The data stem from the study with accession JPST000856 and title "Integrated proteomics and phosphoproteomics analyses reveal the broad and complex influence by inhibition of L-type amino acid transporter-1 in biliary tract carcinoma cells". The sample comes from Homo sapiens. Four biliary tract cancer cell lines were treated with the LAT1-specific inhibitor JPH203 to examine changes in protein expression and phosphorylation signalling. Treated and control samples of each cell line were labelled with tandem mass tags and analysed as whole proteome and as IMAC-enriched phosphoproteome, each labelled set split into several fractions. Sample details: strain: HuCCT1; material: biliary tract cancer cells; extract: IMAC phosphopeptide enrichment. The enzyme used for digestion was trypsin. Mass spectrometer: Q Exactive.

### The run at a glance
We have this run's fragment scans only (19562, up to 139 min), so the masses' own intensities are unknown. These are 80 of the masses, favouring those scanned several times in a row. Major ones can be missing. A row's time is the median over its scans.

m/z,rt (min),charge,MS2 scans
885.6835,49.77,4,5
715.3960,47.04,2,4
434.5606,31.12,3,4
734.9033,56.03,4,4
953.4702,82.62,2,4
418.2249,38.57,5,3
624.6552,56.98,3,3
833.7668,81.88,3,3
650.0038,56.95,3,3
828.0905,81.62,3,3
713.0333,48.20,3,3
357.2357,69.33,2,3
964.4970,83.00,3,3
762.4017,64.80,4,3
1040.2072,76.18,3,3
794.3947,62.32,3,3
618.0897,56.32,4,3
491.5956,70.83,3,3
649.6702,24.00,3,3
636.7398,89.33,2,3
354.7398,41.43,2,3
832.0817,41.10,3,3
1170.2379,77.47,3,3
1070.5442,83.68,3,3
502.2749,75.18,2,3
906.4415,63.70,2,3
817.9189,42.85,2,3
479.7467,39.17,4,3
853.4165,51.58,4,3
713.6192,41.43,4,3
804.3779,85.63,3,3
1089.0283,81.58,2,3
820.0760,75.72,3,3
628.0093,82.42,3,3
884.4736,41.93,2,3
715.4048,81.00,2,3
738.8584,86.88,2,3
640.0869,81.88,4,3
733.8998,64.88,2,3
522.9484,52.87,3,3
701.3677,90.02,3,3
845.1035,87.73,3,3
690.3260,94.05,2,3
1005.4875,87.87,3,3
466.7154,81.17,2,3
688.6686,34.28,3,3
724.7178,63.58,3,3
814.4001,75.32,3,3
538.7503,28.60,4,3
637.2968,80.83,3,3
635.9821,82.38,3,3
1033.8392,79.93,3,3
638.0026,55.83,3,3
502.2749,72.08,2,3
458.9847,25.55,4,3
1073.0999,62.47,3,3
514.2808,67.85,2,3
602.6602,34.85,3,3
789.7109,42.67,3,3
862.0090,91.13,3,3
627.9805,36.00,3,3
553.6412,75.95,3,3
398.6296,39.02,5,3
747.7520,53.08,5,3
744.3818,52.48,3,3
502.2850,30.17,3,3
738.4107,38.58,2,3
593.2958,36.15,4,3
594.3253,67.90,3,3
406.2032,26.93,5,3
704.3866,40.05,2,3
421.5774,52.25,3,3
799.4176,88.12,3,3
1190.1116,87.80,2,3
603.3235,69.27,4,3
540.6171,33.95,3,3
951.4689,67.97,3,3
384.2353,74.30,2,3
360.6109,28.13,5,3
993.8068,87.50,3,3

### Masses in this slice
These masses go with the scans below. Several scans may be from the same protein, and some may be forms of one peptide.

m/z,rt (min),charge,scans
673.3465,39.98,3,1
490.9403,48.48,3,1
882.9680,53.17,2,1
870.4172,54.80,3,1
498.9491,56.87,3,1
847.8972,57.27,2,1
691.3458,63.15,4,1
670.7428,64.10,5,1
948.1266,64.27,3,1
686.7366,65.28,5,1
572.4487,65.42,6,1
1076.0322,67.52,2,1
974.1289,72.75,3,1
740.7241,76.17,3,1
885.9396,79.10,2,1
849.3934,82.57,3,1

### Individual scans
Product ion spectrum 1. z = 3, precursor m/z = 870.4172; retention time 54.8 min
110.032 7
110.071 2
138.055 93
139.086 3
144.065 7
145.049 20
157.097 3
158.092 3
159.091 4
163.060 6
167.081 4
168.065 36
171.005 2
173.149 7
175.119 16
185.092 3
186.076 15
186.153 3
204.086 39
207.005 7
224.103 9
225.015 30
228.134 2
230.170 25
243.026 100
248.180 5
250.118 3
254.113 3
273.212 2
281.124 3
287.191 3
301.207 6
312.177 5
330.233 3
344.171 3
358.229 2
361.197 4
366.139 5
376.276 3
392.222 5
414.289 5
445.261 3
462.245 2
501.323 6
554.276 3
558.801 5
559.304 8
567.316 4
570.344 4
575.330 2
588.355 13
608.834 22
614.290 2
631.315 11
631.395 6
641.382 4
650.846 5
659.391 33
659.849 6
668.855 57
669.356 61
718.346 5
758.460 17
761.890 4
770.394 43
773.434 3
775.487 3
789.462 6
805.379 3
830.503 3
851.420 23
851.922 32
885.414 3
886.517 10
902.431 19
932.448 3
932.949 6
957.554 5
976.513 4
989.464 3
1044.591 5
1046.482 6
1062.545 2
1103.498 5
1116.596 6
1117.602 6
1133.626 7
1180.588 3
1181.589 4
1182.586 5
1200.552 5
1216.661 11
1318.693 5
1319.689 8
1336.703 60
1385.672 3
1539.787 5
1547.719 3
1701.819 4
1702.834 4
Matched peaks: 175.119 [y1 +R], 631.315 [y6], 718.346 [y7 +S], 805.379 [y8 +S], 902.431 [y9 +P], 989.464 [y10 +S], 1046.482 [y11 +G], 1103.498 [y12 +G], 1200.552 [y13 +P], 301.207 [b1 +(+229.16)-A], 414.289 [b2 +L], 501.323 [b3 +S], 588.355 [b4 +S], 659.391 [b5 +A], 758.460 [b6 +V], 886.517 [b7 +Q], 957.554 [b8 +A], 1044.591 [b9 +S], 158.092 [y1-NH3], 614.290 [y6-NH3], 570.344 [b4-H2O], 641.382 [b5-H2O], 273.212 [a1], 631.395 [a5], 230.170 [whole tag]
Potential peptides:
1) (+229.16)-ALSSAVQASPTS(+79.97)PGGSPSSPSSGQR (prob. 0.70)
2) (+229.16)-ALSSAVQASPT(+79.97)SPGGSPSSPSSGQR (prob. 0.20)
3) (+229.16)-ALSSAVQAS(+79.97)PTSPGGSPSSPSSGQR (prob. 0.10)
Same sequence; the site is what is uncertain.

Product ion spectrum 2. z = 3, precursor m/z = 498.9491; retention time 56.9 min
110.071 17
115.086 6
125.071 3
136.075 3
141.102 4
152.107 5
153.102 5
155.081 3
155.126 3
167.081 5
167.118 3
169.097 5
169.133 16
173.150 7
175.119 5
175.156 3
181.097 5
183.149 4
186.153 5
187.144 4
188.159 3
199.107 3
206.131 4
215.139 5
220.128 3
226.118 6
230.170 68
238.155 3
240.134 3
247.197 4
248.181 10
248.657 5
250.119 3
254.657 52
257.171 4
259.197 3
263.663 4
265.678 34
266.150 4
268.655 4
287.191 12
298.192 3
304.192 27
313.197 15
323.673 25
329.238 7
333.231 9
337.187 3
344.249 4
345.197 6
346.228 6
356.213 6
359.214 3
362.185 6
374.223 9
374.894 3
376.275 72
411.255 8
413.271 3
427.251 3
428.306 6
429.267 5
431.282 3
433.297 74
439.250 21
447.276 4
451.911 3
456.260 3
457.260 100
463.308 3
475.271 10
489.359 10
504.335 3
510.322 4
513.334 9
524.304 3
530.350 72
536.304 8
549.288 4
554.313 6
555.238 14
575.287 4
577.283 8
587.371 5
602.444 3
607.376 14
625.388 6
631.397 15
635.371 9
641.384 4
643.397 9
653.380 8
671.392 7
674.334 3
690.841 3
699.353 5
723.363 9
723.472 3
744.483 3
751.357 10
Matched peaks: 376.275 [y1 +K(+229.16)], 433.297 [y2 +G], 530.350 [y3 +P], 265.678 [y3^2], 631.397 [y4 +T], 744.483 [y5 +L], 287.191 [b1 +(+229.16)-G], 374.223 [b2 +S], 555.238 [b3 +T(+79.97)], 751.357 [b5 +PV], 413.271 [y6-H2O^2], 356.213 [b2-H2O], 457.260 [b3-H3PO4], 554.313 [b4-H3PO4], 653.380 [b5-H3PO4], 259.197 [a1], 346.228 [a2], 723.363 [a5], 155.081 [int. PG], 181.097 [int. TP-H2O], 187.144 [int. LT-CO], 199.107 [int. TP], 215.139 [int. LT], 230.170 [whole tag]
Potential peptides:
1) (+229.16)-GST(+79.97)PVLTPGK(+229.16) (prob. 0.95)

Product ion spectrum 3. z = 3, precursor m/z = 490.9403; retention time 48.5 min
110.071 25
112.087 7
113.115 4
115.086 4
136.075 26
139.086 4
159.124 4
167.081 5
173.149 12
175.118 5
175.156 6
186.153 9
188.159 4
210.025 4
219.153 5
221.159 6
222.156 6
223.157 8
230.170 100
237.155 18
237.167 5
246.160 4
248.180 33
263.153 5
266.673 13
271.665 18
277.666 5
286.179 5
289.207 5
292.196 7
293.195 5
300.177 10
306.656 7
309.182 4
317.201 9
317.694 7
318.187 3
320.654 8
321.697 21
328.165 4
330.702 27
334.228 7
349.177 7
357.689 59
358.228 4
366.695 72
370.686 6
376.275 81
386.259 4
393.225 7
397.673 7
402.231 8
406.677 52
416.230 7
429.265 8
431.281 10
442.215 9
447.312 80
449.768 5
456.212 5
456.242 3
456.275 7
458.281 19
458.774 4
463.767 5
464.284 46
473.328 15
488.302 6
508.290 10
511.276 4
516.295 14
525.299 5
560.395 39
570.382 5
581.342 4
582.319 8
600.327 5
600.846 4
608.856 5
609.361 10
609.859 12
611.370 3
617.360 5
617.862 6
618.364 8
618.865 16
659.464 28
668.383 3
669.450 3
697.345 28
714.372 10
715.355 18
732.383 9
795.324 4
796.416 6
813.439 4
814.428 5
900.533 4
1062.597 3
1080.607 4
Matched peaks: 376.275 [y1 +K(+229.16)], 447.312 [y2 +A], 560.395 [y3 +L], 659.464 [y4 +V], 317.201 [b1 +(+229.16)-S], 237.155 [b2^2 +R], 320.654 [b3^2 +S(+79.97)], 406.677 [b5^2 +GD], 456.212 [b6^2 +V], 900.533 [y7-H3PO4], 456.275 [b2-NH3], 271.665 [b3-H3PO4^2], 300.177 [b4-H3PO4^2], 714.372 [b5-H3PO4], 795.324 [b5-NH3], 357.689 [b5-H3PO4^2], 397.673 [b5-H2O^2], 813.439 [b6-H3PO4], 463.767 [b7-H3PO4^2], 289.207 [a1], 458.281 [parent-H3PO4^3], 112.087 [Imm-R-NH3], 230.170 [whole tag]
Potential peptides:
1) (+229.16)-SRS(+79.97)GDVLAK(+229.16) (prob. 0.99)

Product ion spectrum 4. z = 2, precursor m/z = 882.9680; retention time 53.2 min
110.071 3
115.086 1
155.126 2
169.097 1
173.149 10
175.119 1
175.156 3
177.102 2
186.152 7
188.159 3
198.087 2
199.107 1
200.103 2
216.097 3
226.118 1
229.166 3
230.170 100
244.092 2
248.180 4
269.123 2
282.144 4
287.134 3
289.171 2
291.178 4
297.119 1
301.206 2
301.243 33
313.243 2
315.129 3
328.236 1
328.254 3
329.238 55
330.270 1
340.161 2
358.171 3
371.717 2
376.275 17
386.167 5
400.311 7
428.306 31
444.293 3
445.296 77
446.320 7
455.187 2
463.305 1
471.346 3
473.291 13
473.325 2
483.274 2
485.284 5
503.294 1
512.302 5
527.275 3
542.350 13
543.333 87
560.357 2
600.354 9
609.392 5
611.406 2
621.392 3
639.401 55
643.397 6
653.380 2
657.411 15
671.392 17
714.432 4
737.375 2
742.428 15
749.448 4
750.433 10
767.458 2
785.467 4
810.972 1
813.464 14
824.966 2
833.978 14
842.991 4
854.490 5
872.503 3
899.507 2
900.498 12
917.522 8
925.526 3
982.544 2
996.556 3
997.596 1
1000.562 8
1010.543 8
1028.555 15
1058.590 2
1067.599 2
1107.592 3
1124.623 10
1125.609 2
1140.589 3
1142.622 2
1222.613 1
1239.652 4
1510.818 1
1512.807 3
Matched peaks: 376.275 [y1 +K(+229.16)], 463.305 [y2 +S], 560.357 [y3 +P], 657.411 [y4 +P], 785.467 [y5 +Q], 329.238 [b1 +(+229.16)-V], 428.306 [b2 +V], 543.333 [b3 +N(+0.98)], 600.354 [b4 +G], 671.392 [b5 +A], 742.428 [b6 +A], 813.464 [b7 +A], 445.296 [y2-H2O], 542.350 [y3-H2O], 639.401 [y4-H2O], 767.458 [y5-H2O], 854.490 [y6-H3PO4], 925.526 [y7-H3PO4], 1067.599 [y9-H3PO4], 1124.623 [y10-H3PO4], 1239.652 [y11-H3PO4], 653.380 [b5-H2O], 1010.543 [b9-H3PO4], 1107.592 [b10-H3PO4], 301.243 [a1], 400.311 [a2], 643.397 [a5], 714.432 [a6], 833.978 [parent-H3PO4^2], 200.103 [int. GAA], 226.118 [int. QP], 244.092 [int. N(+0.98)GA], 282.144 [int. PPS], 315.129 [int. N(+0.98)GAA], 230.170 [whole tag]
Potential peptides:
1) (+229.16)-VVN(+0.98)GAAAS(+79.97)QPPSK(+229.16) (prob. 0.90)

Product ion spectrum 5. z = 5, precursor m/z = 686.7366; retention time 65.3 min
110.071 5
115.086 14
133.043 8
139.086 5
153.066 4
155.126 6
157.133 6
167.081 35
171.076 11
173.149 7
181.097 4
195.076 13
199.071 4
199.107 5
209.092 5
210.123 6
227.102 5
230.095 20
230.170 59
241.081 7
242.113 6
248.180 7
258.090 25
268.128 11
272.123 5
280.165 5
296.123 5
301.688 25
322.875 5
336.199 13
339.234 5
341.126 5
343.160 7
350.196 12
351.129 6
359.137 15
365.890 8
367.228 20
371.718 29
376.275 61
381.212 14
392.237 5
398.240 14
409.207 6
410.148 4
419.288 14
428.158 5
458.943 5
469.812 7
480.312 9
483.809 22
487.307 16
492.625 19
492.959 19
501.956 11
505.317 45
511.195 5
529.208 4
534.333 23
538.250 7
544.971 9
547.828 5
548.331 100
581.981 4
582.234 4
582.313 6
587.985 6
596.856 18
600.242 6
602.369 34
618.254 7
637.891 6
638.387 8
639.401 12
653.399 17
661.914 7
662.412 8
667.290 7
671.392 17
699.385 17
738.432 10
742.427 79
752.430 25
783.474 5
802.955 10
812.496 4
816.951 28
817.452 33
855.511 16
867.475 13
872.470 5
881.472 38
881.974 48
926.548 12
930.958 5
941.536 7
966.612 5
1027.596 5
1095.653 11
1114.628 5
Matched peaks: 376.275 [y1 +K(+229.16)], 505.317 [y2 +E], 602.369 [y3 +P], 301.688 [y3^2], 367.228 [b1 +(+229.16)-H], 480.312 [b2 +I], 419.288 [b3^2 +K(+229.16)], 966.612 [b4 +E], 483.809 [b4^2], 322.875 [b4^3], 1095.653 [b5 +E], 548.331 [b5^2], 365.890 [b5^3], 596.856 [b6^2 +P], 398.240 [b6^3], 653.399 [b7^2 +L], 487.307 [y2-H2O], 671.392 [y4-H3PO4], 336.199 [y4-H3PO4^2], 742.427 [y5-H3PO4], 371.718 [y5-H3PO4^2], 855.511 [y6-H3PO4], 926.548 [y7-H3PO4], 1027.596 [y8-H3PO4], 1114.628 [y9-H3PO4], 752.430 [b9-H3PO4^2], 816.951 [b10-H3PO4^2], 881.472 [b11-H3PO4^2], 339.234 [a1], 199.107 [int. EP-CO], 209.092 [int. EP-H2O], 227.102 [int. EP], 230.095 [int. PC(+57.02)-CO], 258.090 [int. PC(+57.02)], 341.126 [int. PC(+57.02)T-H2O], 359.137 [int. PC(+57.02)T], 618.254 [int. PC(+57.02)TSTA], 110.071 [Imm-H], 133.043 [Imm-C(cam)], 230.170 [whole tag], 817.452 [b10-H3PO4^2 iso1], 881.974 [b11-H3PO4^2 iso1]
Potential peptides:
1) (+229.16)-HIK(+229.16)EEPLS(+79.97)EEEPC(+57.02)TSTAIAS(+79.97)PEK(+229.16) (prob. 0.99)

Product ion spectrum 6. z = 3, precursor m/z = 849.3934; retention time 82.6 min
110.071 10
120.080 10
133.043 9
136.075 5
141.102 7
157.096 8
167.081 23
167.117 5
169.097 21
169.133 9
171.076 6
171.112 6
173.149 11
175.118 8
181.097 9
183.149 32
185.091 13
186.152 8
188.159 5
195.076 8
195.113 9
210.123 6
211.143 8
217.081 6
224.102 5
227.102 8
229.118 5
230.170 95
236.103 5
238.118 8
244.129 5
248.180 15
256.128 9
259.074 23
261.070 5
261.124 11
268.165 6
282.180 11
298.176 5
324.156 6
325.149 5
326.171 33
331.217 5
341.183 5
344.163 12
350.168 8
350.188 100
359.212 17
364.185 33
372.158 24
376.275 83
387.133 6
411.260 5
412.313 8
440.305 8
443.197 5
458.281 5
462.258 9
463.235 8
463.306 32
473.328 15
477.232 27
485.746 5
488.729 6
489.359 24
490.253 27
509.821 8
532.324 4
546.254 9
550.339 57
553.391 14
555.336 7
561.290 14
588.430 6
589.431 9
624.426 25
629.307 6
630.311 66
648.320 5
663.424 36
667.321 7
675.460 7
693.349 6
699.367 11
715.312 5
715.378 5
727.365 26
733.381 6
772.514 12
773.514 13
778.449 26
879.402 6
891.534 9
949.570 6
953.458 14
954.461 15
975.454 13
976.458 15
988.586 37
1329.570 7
Matched peaks: 376.275 [y1 +K(+229.16)], 463.306 [y2 +S], 550.339 [y3 +S], 663.424 [y4 +L], 778.449 [y5 +D], 891.534 [y6 +L], 988.586 [y7 +P], 359.212 [b1 +(+229.16)-E], 490.253 [b2 +M], 561.290 [b3 +A], 532.324 [y3-H2O], 630.311 [b4-H3PO4], 727.365 [b5-H3PO4], 953.458 [b7-H3PO4], 1329.570 [b10-H3PO4], 331.217 [a1], 462.258 [a2], 324.156 [int. PPE], 326.171 [int. PLD], 387.133 [int. PEC(+57.02)], 133.043 [Imm-C(cam)], 230.170 [whole tag], 954.461 [b7-H3PO4 iso1]
Potential peptides:
1) (+229.16)-EMAS(+79.97)PPEC(+57.02)SEMPLDLSSK(+229.16) (prob. 0.99)

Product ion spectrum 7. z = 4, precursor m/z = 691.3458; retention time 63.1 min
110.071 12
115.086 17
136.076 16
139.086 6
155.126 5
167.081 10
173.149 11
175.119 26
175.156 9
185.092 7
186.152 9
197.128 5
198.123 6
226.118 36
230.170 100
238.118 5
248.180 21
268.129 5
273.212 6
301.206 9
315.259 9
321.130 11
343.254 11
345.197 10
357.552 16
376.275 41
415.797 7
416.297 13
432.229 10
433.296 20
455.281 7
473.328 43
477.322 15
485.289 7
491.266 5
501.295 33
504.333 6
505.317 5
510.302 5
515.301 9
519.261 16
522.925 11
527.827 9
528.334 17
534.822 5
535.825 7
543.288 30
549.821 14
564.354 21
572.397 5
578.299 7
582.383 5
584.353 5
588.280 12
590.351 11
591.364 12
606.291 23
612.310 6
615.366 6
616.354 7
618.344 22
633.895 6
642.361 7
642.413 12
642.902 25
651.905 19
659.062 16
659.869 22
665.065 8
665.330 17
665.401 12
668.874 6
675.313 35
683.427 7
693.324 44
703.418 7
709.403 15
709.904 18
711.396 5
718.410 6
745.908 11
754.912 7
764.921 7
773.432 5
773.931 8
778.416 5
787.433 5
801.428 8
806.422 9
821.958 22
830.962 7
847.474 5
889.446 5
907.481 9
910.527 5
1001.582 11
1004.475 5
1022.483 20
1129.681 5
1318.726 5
Matched peaks: 175.119 [y1 +R], 543.288 [y5], 345.197 [b1 +(+229.16)-D], 432.229 [b2 +S], 519.261 [b3 +S], 606.291 [b4 +S], 693.324 [b5 +S], 1022.483 [b8 +LTD], 612.310 [y6-H3PO4], 485.289 [y7-H3PO4^2], 534.822 [y8-H3PO4^2], 616.354 [y9-H3PO4^2], 1318.726 [y10-H3PO4], 659.869 [y10-H3PO4^2], 709.403 [y11-H3PO4^2], 773.432 [y12-H3PO4^2], 821.958 [y13-H3PO4^2], 588.280 [b4-H2O], 675.313 [b5-H2O], 889.446 [b7-H2O], 1004.475 [b8-H2O], 491.266 [a3], 578.299 [a4], 665.330 [a5], 136.076 [Imm-Y], 230.170 [whole tag], 709.904 [y11-H3PO4^2 iso1], 773.931 [y12-H3PO4^2 iso1]
Potential peptides:
1) (+229.16)-DSSSSLTDPQVSYVK(+229.16)S(+79.97)PAAER (prob. 0.99)

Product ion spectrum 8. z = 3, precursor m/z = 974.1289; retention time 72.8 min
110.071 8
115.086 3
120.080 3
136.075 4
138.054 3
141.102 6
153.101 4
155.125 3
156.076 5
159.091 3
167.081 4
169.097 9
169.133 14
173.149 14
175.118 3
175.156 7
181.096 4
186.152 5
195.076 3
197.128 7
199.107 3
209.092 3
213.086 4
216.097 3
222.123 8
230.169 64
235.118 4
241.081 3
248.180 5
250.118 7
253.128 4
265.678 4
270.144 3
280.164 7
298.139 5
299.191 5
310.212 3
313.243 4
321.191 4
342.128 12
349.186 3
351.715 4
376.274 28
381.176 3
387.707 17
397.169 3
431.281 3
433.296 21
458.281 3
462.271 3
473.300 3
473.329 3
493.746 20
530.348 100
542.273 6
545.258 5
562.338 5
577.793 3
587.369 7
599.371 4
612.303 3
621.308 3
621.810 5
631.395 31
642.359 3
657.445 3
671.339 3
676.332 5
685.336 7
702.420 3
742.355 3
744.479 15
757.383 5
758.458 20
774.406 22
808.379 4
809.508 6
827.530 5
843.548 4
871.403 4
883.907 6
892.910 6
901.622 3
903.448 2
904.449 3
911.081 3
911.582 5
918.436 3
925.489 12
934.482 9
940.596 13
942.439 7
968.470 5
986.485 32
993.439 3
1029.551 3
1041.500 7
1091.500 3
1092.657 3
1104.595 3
Against scan 2, the neutral mass is about 1425.54 Da heavier. Recurring here: that scan's y1, y2, y3, y3^2, y4 and y5.
Matched peaks: 376.274 [y1 +K(+229.16)], 433.296 [y2 +G], 530.348 [y3 +P], 265.678 [y3^2], 631.395 [y4 +T], 744.479 [y5 +L], 843.548 [y6 +V], 940.596 [y7 +P], 473.300 [b2 +(+229.16)-SR], 774.406 [b4 +WD], 387.707 [b4^2], 903.448 [b5 +E], 1104.595 [y8-NH3], 642.359 [b3-NH3], 321.191 [b3-H2O^2], 757.383 [b4-NH3], 986.485 [b6-H3PO4], 493.746 [b6-H3PO4^2], 542.273 [b7-H3PO4^2], 577.793 [b8-H3PO4^2], 621.308 [b9-H3PO4^2], 685.336 [b10-H3PO4^2], 141.102 [int. PA-CO], 169.097 [int. PA], 169.133 [int. PV-CO], 181.096 [int. TP-H2O], 197.128 [int. PV], 199.107 [int. TP], 216.097 [int. SQ], 310.212 [int. PVL], 159.091 [Imm-W], 230.169 [whole tag]
Potential peptides:
1) (+229.16)-SRWDET(+79.97)PASQMGGST(+79.97)PVLTPGK(+229.16) (prob. 0.75)
2) (+229.16)-SRWDET(+79.97)PASQMGGS(+79.97)TPVLTPGK(+229.16) (prob. 0.25)
Same sequence; the site is what is uncertain.

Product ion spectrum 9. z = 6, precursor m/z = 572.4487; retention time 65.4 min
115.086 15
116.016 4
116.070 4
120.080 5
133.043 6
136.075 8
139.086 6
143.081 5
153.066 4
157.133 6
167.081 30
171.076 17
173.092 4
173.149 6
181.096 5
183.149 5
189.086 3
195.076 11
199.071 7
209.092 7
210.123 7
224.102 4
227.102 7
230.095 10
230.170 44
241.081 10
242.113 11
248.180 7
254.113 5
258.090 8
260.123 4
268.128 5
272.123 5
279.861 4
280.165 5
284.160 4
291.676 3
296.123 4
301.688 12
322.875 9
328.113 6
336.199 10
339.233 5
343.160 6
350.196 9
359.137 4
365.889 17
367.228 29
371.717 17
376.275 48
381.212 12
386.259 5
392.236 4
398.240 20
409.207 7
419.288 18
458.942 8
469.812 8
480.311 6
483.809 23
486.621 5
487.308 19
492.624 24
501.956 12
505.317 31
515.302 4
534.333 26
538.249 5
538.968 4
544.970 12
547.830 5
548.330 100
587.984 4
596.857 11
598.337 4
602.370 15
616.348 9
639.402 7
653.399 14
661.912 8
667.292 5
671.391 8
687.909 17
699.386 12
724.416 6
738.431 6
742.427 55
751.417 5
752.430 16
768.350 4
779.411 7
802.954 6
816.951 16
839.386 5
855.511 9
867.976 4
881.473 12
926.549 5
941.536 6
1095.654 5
Same neutral mass as scan 5, at another charge and at about the same time. Shared peaks include scan 5's b5^3, b6^2, b6^3, b7^2, y1, y2, y3 and y3^2.
Matched peaks: 376.275 [y1 +K(+229.16)], 505.317 [y2 +E], 602.370 [y3 +P], 301.688 [y3^2], 367.228 [b1 +(+229.16)-H], 480.311 [b2 +I], 419.288 [b3^2 +K(+229.16)], 279.861 [b3^3], 483.809 [b4^2 +E], 322.875 [b4^3], 1095.654 [b5 +E], 548.330 [b5^2], 365.889 [b5^3], 596.857 [b6^2 +P], 398.240 [b6^3], 653.399 [b7^2 +L], 487.308 [y2-H2O], 671.391 [y4-H3PO4], 336.199 [y4-H3PO4^2], 742.427 [y5-H3PO4], 371.717 [y5-H3PO4^2], 855.511 [y6-H3PO4], 926.549 [y7-H3PO4], 687.909 [b8-H3PO4^2], 752.430 [b9-H3PO4^2], 816.951 [b10-H3PO4^2], 881.473 [b11-H3PO4^2], 339.233 [a1], 171.076 [int. TS-H2O], 173.092 [int. TA], 189.086 [int. TS], 209.092 [int. EP-H2O], 227.102 [int. EP], 230.095 [int. PC(+57.02)-CO], 242.113 [int. STA-H2O], 258.090 [int. PC(+57.02)], 260.123 [int. STA], 359.137 [int. PC(+57.02)T], 598.337 [int. K(+229.16)EE-H2O], 616.348 [int. K(+229.16)EE], 133.043 [Imm-C(cam)], 230.170 [whole tag]
Potential peptides:
1) (+229.16)-HIK(+229.16)EEPLS(+79.97)EEEPC(+57.02)TSTAIAS(+79.97)PEK(+229.16) (prob. 0.99)

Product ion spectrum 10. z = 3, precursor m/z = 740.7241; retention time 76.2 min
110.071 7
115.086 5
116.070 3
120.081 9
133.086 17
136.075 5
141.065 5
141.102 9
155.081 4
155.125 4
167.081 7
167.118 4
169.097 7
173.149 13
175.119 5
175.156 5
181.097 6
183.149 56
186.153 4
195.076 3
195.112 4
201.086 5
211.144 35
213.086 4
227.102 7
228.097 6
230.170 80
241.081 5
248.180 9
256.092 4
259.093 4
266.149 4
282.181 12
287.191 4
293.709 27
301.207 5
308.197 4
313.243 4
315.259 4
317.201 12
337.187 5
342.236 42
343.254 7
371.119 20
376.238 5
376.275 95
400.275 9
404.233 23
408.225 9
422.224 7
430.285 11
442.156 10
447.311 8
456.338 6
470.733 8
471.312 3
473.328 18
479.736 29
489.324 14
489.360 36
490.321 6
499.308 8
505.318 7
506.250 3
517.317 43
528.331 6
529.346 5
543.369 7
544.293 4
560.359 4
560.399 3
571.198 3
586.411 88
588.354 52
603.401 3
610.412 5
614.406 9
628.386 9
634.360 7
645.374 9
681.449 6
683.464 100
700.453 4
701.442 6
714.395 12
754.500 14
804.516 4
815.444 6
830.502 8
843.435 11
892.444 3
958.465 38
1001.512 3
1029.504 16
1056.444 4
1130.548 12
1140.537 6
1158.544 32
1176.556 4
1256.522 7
Matched peaks: 376.275 [y1 +K(+229.16)], 489.360 [y2 +I], 586.411 [y3 +P], 293.709 [y3^2], 683.464 [y4 +P], 342.236 [y4^2], 754.500 [y5 +A], 317.201 [b1 +(+229.16)-S], 404.233 [b2 +S], 517.317 [b3 +I], 588.354 [b4 +A], 645.374 [b5 +G], 1056.444 [b8 +S(+79.97)ED], 1256.522 [b10 +AE], 499.308 [b3-H2O], 714.395 [b6-H3PO4], 843.435 [b7-H3PO4], 958.465 [b8-H3PO4], 1029.504 [b9-H3PO4], 1158.544 [b10-H3PO4], 376.238 [a2], 489.324 [a3], 560.359 [a4], 141.102 [int. AP-CO], 167.118 [int. PP-CO], 169.097 [int. AP], 183.149 [int. PL-CO], 195.112 [int. PP], 201.086 [int. AE], 211.144 [int. PL], 227.102 [int. EP], 266.149 [int. APP], 282.181 [int. PLA], 308.197 [int. PPI], 230.170 [whole tag]
Potential peptides:
1) (+229.16)-SSIAGS(+79.97)EDAEPLAPPIK(+229.16) (prob. 0.99)

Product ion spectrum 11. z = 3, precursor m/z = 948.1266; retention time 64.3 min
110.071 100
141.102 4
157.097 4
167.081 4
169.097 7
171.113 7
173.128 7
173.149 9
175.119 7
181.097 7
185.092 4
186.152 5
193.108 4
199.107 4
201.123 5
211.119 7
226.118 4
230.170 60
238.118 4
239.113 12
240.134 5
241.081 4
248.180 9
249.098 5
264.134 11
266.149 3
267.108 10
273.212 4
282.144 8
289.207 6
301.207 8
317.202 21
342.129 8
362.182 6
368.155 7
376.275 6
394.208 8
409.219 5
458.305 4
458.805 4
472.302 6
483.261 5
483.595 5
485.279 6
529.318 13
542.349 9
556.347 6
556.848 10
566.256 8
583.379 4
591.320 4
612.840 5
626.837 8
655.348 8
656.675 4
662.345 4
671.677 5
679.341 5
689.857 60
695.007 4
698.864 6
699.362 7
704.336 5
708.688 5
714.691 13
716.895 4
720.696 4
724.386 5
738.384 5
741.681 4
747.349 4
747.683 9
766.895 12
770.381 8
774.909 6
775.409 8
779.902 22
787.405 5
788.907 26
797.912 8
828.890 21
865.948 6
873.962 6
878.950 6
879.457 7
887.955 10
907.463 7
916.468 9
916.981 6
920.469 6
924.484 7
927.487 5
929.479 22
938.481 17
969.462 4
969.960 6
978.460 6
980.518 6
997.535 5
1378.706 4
Matched peaks: 317.202 [b1 +(+229.16)-S], 787.405 [b5], 394.208 [b5^2], 997.535 [b7 +PL], 591.320 [b9^2 +PS], 626.837 [b10^2 +A], 655.348 [b11^2 +G], 770.381 [b5-NH3], 980.518 [b7-NH3], 1378.706 [b12-H3PO4], 689.857 [b12-H3PO4^2], 738.384 [b13-H3PO4^2], 788.907 [b14-H3PO4^2], 828.890 [b14-H2O^2], 887.955 [b16-H3PO4^2], 938.481 [b17-H3PO4^2], 978.460 [b17-H2O^2], 289.207 [a1], 368.155 [int. THE], 566.256 [int. PTTHE], 679.341 [int. PTTHEI], 110.071 [Imm-H], 230.170 [whole tag]
Potential peptides:
1) (+229.16)-SPGC(+57.02)RPLPSAGS(+79.97)PTPTTHEIVTVGD (prob. 0.70)
2) none of these (prob. 0.30)

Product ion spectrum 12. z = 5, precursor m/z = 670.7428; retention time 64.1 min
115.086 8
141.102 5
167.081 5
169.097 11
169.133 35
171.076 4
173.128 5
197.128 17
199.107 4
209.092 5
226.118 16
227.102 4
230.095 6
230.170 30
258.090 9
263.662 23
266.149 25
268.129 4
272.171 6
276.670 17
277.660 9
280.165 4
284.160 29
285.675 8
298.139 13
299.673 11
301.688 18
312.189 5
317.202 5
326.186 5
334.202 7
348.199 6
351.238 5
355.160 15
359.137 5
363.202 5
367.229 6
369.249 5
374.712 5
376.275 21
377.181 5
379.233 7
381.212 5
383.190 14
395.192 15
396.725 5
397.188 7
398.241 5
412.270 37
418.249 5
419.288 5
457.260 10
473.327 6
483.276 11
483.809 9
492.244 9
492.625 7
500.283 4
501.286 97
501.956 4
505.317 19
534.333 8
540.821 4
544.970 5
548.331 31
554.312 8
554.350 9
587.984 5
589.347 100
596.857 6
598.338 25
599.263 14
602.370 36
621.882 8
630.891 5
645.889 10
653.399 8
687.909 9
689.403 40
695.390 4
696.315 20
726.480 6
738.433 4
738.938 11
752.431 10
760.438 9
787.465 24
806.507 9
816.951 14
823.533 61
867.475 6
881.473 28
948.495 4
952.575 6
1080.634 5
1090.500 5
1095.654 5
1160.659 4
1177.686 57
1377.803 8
Relative to scan 5, the neutral mass is about 79.97 Da lighter. Recurring here: that scan's b5^2, b6^2, b6^3, b7^2, y1, y2, y3 and y3^2.
Matched peaks: 376.275 [y1 +K(+229.16)], 505.317 [y2 +E], 602.370 [y3 +P], 301.688 [y3^2], 689.403 [y4 +S], 760.438 [y5 +A], 367.229 [b1 +(+229.16)-H], 419.288 [b3^2 +IK(+229.16)], 483.809 [b4^2 +E], 1095.654 [b5 +E], 548.331 [b5^2], 596.857 [b6^2 +P], 398.241 [b6^3], 653.399 [b7^2 +L], 687.909 [b8-H3PO4^2], 752.431 [b9-H3PO4^2], 816.951 [b10-H3PO4^2], 881.473 [b11-H3PO4^2], 359.137 [int. PC(+57.02)T], 230.170 [whole tag]
Potential peptides:
1) (+229.16)-HIK(+229.16)EEPLS(+79.97)EEEPC(+57.02)TSTAIASPEK(+229.16) (prob. 0.99)

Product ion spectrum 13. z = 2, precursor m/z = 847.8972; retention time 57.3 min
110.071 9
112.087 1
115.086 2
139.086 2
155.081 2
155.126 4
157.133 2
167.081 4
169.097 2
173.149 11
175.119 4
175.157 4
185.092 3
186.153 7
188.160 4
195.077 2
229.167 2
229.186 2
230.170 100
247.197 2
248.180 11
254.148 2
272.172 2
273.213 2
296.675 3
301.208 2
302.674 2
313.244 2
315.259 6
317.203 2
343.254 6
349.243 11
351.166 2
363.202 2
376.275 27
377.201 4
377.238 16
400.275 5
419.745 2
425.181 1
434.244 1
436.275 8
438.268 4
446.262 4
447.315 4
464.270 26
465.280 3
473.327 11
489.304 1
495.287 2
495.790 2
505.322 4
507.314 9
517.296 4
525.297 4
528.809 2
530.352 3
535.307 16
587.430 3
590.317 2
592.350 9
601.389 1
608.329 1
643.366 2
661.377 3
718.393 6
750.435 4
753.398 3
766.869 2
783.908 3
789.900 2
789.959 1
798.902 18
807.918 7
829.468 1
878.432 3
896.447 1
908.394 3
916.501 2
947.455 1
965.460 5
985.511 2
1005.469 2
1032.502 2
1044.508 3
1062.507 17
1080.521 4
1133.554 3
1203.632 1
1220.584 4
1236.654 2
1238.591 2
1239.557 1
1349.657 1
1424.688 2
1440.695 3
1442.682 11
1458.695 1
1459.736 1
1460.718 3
Matched peaks: 376.275 [y1 +K(+229.16)], 505.322 [y2 +E], 592.350 [y3 +S], 377.238 [b1 +(+229.16)-F], 464.270 [b2 +S], 535.307 [b3 +A], 661.377 [y4-H3PO4], 718.393 [y5-H3PO4], 965.460 [y7-H3PO4], 1062.507 [y8-H3PO4], 1133.554 [y9-H3PO4], 1220.584 [y10-H3PO4], 446.262 [b2-H2O], 517.296 [b3-H2O], 1005.469 [b8-H3PO4], 349.243 [a1], 436.275 [a2], 507.314 [a3], 798.902 [parent-H3PO4^2], 230.170 [whole tag]
Potential peptides:
1) (+229.16)-FSAPSC(+57.02)GS(+79.97)SEK(+229.16) (prob. 0.90)
2) (+229.16)-FSAPS(+79.97)C(+57.02)GSSEK(+229.16) (prob. 0.10)
Same sequence; the site is what is uncertain.

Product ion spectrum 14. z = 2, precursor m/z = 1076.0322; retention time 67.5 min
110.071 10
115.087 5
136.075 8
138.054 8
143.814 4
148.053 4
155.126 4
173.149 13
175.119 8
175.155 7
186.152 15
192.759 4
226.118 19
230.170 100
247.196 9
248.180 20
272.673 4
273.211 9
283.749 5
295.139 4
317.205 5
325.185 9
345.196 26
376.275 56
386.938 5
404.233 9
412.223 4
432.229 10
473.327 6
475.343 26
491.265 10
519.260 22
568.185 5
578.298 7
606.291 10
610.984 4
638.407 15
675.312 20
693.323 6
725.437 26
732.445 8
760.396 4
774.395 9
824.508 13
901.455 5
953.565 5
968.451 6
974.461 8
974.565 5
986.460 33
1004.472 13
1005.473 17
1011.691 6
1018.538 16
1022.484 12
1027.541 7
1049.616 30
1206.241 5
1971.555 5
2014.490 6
Compared with scan 7, the neutral mass is about 611.30 Da lighter. The peaks in common include scan 7's b1, b2, b3, b4 and b5.
Matched peaks: 376.275 [y1 +K(+229.16)], 475.343 [y2 +V], 638.407 [y3 +Y], 725.437 [y4 +S], 824.508 [y5 +V], 1049.616 [y7 +PQ], 345.196 [b1 +(+229.16)-D], 432.229 [b2 +S], 519.260 [b3 +S], 606.291 [b4 +S], 693.323 [b5 +S], 675.312 [b5-H2O], 1004.472 [b8-H3PO4], 317.205 [a1], 404.233 [a2], 491.265 [a3], 578.298 [a4], 226.118 [int. PQ], 325.185 [int. PQV], 136.075 [Imm-Y], 230.170 [whole tag]
Potential peptides:
1) (+229.16)-DSSSSLT(+79.97)DPQVSYVK(+229.16) (prob. 0.90)
2) (+229.16)-DSSSS(+79.97)LTDPQVSYVK(+229.16) (prob. 0.05)
Same sequence; the site is what is uncertain.

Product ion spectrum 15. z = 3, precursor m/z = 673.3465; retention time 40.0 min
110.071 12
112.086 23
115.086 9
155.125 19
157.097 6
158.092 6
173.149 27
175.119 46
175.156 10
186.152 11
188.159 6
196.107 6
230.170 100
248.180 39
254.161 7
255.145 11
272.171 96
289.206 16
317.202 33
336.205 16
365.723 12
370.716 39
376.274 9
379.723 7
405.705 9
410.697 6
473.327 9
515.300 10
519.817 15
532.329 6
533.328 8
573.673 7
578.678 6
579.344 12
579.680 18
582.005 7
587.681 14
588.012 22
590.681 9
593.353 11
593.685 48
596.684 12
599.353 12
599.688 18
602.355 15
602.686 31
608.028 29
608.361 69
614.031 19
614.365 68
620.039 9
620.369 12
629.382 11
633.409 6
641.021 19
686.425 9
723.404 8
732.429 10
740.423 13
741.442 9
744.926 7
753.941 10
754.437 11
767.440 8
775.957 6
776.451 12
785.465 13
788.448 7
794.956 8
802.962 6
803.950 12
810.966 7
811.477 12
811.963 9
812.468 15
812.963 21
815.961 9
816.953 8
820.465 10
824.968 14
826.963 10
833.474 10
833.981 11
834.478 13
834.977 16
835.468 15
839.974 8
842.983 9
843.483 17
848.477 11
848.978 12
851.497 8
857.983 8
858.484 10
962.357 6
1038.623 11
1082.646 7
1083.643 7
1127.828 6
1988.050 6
Matched peaks: 175.119 [y1 +R], 272.171 [y2 +P], 317.202 [b1 +(+229.16)-S], 515.300 [b3 +PT], 336.205 [b4^2 +R], 158.092 [y1-NH3], 254.161 [y2-H2O], 255.145 [y2-NH3], 1082.646 [y8-H3PO4], 740.423 [b5-H3PO4], 370.716 [b5-H3PO4^2], 410.697 [b5-H2O^2], 741.442 [b10-H3PO4^2], 289.206 [a1], 112.086 [Imm-R-NH3], 230.170 [whole tag], 1083.643 [y8-H3PO4 iso1]
Potential peptides:
1) (+229.16)-SPTRS(+79.97)PSVK(+229.16)TS(+79.97)PR (prob. 0.95)

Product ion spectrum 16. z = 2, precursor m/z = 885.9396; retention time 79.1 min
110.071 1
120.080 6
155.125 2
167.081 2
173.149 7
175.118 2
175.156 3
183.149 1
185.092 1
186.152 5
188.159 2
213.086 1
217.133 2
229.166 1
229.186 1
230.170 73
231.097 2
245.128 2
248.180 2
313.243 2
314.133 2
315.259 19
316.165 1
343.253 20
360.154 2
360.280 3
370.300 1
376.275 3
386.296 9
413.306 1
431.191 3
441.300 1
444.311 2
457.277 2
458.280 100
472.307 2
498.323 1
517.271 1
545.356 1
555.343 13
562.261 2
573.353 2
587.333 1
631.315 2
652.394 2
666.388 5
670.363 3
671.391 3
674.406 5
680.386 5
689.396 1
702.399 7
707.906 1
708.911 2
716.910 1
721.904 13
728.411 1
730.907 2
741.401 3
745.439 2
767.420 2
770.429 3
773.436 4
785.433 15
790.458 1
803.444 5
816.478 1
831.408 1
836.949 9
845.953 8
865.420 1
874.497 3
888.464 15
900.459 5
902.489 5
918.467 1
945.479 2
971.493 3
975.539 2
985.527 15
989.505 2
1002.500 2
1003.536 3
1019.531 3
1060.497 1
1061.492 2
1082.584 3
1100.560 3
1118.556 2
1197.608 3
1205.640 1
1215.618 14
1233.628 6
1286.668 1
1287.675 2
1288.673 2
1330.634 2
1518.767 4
Matched peaks: 231.097 [y2 +PD], 343.253 [b1 +(+229.16)-L], 458.280 [b2 +D], 702.399 [b4 +PF], 773.436 [b5 +A], 888.464 [b6 +D], 945.479 [b7 +G], 1002.500 [b8 +G], 680.386 [b9^2 +K(+229.16)], 213.086 [y2-H2O], 314.133 [y3-H3PO4], 671.391 [y4-H3PO4], 728.411 [y5-H3PO4], 785.433 [y6-H3PO4], 900.459 [y7-H3PO4], 971.493 [y8-H3PO4], 1118.556 [y9-H3PO4], 1215.618 [y10-H3PO4], 1330.634 [y11-H3PO4], 721.904 [b10-H3PO4^2], 770.429 [b11-H3PO4^2], 315.259 [a1], 674.406 [a4], 745.439 [a5], 836.949 [parent-H3PO4^2], 217.133 [int. PF-CO], 245.128 [int. PF], 316.165 [int. PFA], 360.154 [int. DPF], 431.191 [int. DPFA], 472.307 [int. GGK(+229.16)], 587.333 [int. DGGK(+229.16)], 120.080 [Imm-F], 230.170 [whole tag]
Potential peptides:
1) (+229.16)-LDPFADGGK(+229.16)T(+79.97)PD (prob. 0.99)

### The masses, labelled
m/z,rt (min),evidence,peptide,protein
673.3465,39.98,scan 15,(+229.16)-SPTRS(+79.97)PSVK(+229.16)TS(+79.97)PR,KMT2A
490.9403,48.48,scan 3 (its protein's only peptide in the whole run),(+229.16)-SRS(+79.97)GDVLAK(+229.16),PRR5 (rests on one peptide)
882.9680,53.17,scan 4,(+229.16)-VVN(+0.98)GAAAS(+79.97)QPPSK(+229.16),SF3B1
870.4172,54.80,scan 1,(+229.16)-ALSSAVQASPTS(+79.97)PGGSPSSPSSGQR (site uncertain),KMT2A
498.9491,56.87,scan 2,(+229.16)-GST(+79.97)PVLTPGK(+229.16),SF3B1
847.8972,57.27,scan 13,(+229.16)-FSAPSC(+57.02)GS(+79.97)SEK(+229.16) (site uncertain),KMT2A
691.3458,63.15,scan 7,(+229.16)-DSSSSLTDPQVSYVK(+229.16)S(+79.97)PAAER,FARP2
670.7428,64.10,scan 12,(+229.16)-HIK(+229.16)EEPLS(+79.97)EEEPC(+57.02)TSTAIASPEK(+229.16),NOP58
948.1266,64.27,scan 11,(+229.16)-SPGC(+57.02)RPLPSAGS(+79.97)PTPTTHEIVTVGD (uncertain),"KMT2A, if the peptide is right"
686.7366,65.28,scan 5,(+229.16)-HIK(+229.16)EEPLS(+79.97)EEEPC(+57.02)TSTAIAS(+79.97)PEK(+229.16),NOP58
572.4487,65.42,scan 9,(+229.16)-HIK(+229.16)EEPLS(+79.97)EEEPC(+57.02)TSTAIAS(+79.97)PEK(+229.16),NOP58
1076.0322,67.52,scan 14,(+229.16)-DSSSSLT(+79.97)DPQVSYVK(+229.16) (site uncertain),FARP2
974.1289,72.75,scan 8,(+229.16)-SRWDET(+79.97)PASQMGGST(+79.97)PVLTPGK(+229.16) (site uncertain),SF3B1
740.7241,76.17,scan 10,(+229.16)-SSIAGS(+79.97)EDAEPLAPPIK(+229.16),KMT2A
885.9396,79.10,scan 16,(+229.16)-LDPFADGGK(+229.16)T(+79.97)PD,SF3B1
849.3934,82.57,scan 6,(+229.16)-EMAS(+79.97)PPEC(+57.02)SEMPLDLSSK(+229.16),BCORL1

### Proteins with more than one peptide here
- Scans 1, 10, 13 and 15: 4 peptides of Histone-lysine N-methyltransferase 2A (KMT2A, Q03164). These scans cover residues 161-173, 451-461, 1114-1130 and 3500-3524 of its 3969 residues. Scan 11 may belong here too.
- Scans 2, 4, 8 and 16: 4 peptides of Splicing factor 3B subunit 1 (SF3B1, O75533). These scans cover residues 133-144, 183-195 and 336-357 of its 1304 residues.
- Scans 7 and 14: 2 peptides of FERM, ARHGEF and pleckstrin domain-containing protein 2 (FARP2, O94887). These scans cover residues 424-444 of its 1054 residues.